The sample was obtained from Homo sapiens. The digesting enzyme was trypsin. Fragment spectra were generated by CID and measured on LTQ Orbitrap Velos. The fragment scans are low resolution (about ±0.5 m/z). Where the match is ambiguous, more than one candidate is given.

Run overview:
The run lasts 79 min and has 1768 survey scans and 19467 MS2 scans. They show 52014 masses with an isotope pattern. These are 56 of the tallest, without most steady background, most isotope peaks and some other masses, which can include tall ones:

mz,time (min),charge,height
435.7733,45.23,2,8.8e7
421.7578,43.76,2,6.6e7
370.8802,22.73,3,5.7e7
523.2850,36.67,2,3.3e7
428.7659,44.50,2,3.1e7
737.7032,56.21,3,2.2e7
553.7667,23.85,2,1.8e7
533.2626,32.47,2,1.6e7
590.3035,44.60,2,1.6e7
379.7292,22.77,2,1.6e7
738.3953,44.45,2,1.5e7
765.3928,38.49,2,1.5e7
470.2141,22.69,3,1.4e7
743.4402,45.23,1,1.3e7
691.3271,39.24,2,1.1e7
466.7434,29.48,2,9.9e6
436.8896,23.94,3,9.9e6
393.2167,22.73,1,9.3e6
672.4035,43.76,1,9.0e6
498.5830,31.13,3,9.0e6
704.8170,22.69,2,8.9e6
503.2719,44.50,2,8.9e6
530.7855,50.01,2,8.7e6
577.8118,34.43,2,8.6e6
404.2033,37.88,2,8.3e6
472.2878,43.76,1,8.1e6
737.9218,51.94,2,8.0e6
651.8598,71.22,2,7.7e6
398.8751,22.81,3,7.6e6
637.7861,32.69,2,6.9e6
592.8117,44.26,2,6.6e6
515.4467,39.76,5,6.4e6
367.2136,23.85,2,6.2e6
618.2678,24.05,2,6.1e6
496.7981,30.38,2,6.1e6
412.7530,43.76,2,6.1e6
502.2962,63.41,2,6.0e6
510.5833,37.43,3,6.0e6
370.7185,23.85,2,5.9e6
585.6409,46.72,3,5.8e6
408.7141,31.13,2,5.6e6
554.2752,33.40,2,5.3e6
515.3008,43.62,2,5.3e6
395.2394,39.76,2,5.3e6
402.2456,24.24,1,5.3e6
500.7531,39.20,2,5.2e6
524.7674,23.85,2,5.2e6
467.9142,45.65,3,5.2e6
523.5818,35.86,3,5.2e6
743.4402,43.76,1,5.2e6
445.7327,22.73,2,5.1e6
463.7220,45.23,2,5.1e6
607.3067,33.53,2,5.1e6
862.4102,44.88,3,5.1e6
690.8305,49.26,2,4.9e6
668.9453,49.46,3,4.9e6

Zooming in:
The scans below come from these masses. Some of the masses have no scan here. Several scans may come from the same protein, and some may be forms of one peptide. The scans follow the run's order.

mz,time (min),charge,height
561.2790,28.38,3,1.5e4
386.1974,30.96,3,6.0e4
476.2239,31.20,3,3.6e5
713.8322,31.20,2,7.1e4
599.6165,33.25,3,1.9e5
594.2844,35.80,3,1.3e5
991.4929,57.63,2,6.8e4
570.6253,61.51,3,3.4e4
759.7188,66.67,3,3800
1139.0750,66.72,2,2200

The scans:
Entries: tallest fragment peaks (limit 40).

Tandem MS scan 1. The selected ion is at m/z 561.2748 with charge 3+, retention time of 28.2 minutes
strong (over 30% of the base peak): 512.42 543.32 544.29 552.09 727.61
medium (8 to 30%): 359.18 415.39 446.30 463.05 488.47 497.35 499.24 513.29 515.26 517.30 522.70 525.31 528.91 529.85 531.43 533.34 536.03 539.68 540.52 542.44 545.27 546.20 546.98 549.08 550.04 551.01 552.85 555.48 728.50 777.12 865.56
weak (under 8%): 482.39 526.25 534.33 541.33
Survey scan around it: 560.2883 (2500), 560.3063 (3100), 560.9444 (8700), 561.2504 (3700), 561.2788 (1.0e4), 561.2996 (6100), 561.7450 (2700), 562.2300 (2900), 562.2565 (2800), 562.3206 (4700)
Labelled peaks:
  482.39 y8++
  539.68 y9++
  727.61 y12++
  777.12 y13++
Candidates, best first:
1) KVFVEDDENSSQKR picked at isotope +1: 0.55
2) other: 0.45

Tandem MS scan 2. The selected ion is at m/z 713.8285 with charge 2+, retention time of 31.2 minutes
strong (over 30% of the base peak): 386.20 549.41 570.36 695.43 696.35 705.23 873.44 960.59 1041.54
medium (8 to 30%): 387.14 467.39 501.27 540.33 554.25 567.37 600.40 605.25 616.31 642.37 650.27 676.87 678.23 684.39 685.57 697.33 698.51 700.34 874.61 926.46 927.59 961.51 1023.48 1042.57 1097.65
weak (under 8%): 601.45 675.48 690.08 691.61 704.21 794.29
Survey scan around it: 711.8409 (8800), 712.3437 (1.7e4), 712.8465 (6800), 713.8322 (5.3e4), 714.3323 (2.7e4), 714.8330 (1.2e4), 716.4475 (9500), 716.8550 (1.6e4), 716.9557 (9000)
Labelled peaks:
  386.20 y3
  501.27 y4
  616.31 y5
  873.44 y8
  960.59 y9
  1097.65 y10
  549.41 y10++
  467.39 b4
  554.25 b5
  926.46 b9
  1041.54 b10
  1023.48 b10-H2O
  705.23 p-H2O++
  387.14 y3 iso1
  874.61 y8 iso1
  961.51 y9 iso1
  1042.57 b10 iso1
Candidates, best first:
1) SLEHSGSLDDPNR: 0.99

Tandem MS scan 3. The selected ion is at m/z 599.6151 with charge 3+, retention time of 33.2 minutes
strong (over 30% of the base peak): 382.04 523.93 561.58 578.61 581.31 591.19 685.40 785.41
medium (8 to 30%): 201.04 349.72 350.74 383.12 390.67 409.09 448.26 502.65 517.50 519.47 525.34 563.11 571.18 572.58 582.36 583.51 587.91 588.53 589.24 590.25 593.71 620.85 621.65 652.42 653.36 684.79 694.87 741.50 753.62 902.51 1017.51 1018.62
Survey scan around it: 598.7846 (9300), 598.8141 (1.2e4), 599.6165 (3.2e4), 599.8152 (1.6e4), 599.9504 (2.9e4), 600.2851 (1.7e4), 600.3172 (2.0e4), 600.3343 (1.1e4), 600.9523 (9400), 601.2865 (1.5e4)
Labelled peaks:
  409.09 y3
  652.42 y5
  390.67 y6++
  448.26 y7++
  620.85 y10++
  684.79 y11++
  741.50 y12++
  561.58 y14+++
  902.51 b8
  1017.51 b9
  694.87 b12++
  201.04 a2
  523.93 y13+++ or y4
  593.71 p-H2O+++
  1018.62 b9 iso1
Candidates, best first:
1) DLSLKTEDDQKDM[+15.9949]SR: 0.99

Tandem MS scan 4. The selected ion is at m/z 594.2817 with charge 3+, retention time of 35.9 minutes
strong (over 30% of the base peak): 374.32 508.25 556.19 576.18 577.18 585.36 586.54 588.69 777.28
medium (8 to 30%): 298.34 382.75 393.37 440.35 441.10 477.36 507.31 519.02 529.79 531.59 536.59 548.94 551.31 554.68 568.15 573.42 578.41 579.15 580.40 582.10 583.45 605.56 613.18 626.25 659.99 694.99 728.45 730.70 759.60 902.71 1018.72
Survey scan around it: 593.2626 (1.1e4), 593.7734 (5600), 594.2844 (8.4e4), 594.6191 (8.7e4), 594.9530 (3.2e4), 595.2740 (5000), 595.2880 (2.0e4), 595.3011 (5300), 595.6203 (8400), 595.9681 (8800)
Relative to scan 3, the neutral mass is about 16.00 Da lighter. Shared peaks include scan 3's b8 and b12++. Shifted by that mass, divided by the ion's charge: that scan's y3 to 393.37, y7++ to 440.35, y10++ to 613.18, y14+++ to 556.19.
Labelled peaks:
  393.37 y3
  508.25 y4
  440.35 y7++
  613.18 y10++
  777.28 y13++
  556.19 y14+++
  902.71 b8
  573.42 b10++
  694.99 b12++
  536.59 b14+++
  298.34 b3-H2O
  588.69 p-H2O+++
Candidates, best first:
1) DLSLKTEDDQKDMSR: 0.98

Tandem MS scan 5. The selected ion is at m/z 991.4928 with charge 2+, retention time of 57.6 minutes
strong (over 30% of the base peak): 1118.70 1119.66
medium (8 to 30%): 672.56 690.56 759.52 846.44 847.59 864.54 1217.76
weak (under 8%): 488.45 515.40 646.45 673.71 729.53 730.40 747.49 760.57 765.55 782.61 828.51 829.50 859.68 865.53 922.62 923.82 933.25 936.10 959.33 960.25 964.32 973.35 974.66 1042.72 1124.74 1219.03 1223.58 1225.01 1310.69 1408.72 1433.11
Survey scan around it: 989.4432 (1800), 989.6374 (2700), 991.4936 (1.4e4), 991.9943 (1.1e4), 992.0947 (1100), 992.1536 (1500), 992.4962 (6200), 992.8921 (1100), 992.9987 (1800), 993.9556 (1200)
Labelled peaks:
  488.45 y4
  672.56 y6
  759.52 y7
  922.62 y8
  1118.70 y10
  1217.76 y11
  864.54 b8
  1223.58 b11
  1310.69 b12
  747.49 b7-H2O
  846.44 b8-H2O
  673.71 y6 iso1
  760.57 y7 iso1
  847.59 b8-H2O iso1
  865.53 b8 iso1
  1119.66 y10 iso1
Candidates, best first:
1) SLSM[+15.9949]DSQVPVYSPSIDLK: 0.99

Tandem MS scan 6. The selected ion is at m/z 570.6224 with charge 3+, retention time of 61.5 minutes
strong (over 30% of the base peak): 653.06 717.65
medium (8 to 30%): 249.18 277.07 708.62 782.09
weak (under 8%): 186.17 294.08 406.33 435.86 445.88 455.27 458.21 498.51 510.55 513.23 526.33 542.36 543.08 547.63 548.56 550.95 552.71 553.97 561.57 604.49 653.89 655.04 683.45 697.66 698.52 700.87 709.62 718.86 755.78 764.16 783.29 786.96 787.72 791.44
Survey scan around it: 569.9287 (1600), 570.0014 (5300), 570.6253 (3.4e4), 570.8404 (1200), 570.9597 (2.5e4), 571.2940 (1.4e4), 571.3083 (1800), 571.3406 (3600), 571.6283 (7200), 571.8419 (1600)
Labelled peaks:
  683.45 y5
  604.49 y10++
  653.06 y11++
  717.65 y12++
  782.09 y13++
  277.07 b2
  406.33 b3
  708.62 y12-H2O++
  249.18 a2
Candidates, best first:
1) FEEPLANLLNEQHR: 0.99

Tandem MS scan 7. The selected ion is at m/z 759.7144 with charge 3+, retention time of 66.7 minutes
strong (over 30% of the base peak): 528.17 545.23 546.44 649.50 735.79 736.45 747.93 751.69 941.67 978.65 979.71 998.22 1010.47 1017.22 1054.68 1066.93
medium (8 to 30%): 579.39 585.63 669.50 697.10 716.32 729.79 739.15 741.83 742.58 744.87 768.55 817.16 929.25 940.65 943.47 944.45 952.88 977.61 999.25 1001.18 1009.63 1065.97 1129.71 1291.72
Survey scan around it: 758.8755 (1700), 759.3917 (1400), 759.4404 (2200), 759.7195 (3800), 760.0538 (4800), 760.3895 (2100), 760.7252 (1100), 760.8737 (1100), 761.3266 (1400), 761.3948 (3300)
Labelled peaks:
  669.50 y6
  943.47 y8
  1129.71 y10
  736.45 b14++
  1065.97 b20++ or y20++
Candidates, best first:
1) M[+15.9949]DGDVIIGALFSVHHQPPAEK: 0.90

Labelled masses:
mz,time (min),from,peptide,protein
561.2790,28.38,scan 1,KVFVEDDENSSQKR picked at isotope +1 (uncertain),"ZBTB21, if the peptide is right"
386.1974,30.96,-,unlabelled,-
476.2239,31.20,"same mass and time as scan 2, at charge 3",SLEHSGSLDDPNR,ZBTB21
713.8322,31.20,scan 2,SLEHSGSLDDPNR,ZBTB21
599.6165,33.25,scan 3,DLSLKTEDDQKDM[+15.9949]SR,ZBTB21
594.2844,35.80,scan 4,DLSLKTEDDQKDMSR,ZBTB21
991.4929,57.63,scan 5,SLSM[+15.9949]DSQVPVYSPSIDLK,ZBTB21
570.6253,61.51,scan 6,FEEPLANLLNEQHR,GON4L
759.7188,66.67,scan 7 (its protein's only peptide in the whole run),M[+15.9949]DGDVIIGALFSVHHQPPAEK,GRM1 (rests on one peptide)
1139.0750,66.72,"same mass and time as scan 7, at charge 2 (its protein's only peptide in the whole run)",M[+15.9949]DGDVIIGALFSVHHQPPAEK,GRM1 (rests on one peptide)

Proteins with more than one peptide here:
- Scans 2, 3, 4 and 5: 3 peptides of Zinc finger and BTB domain-containing protein 21 (ZBTB21, Q9ULJ3). These scans cover residues 219-231, 343-360 and 465-479 of its 1066 residues. Scan 1 may belong here too.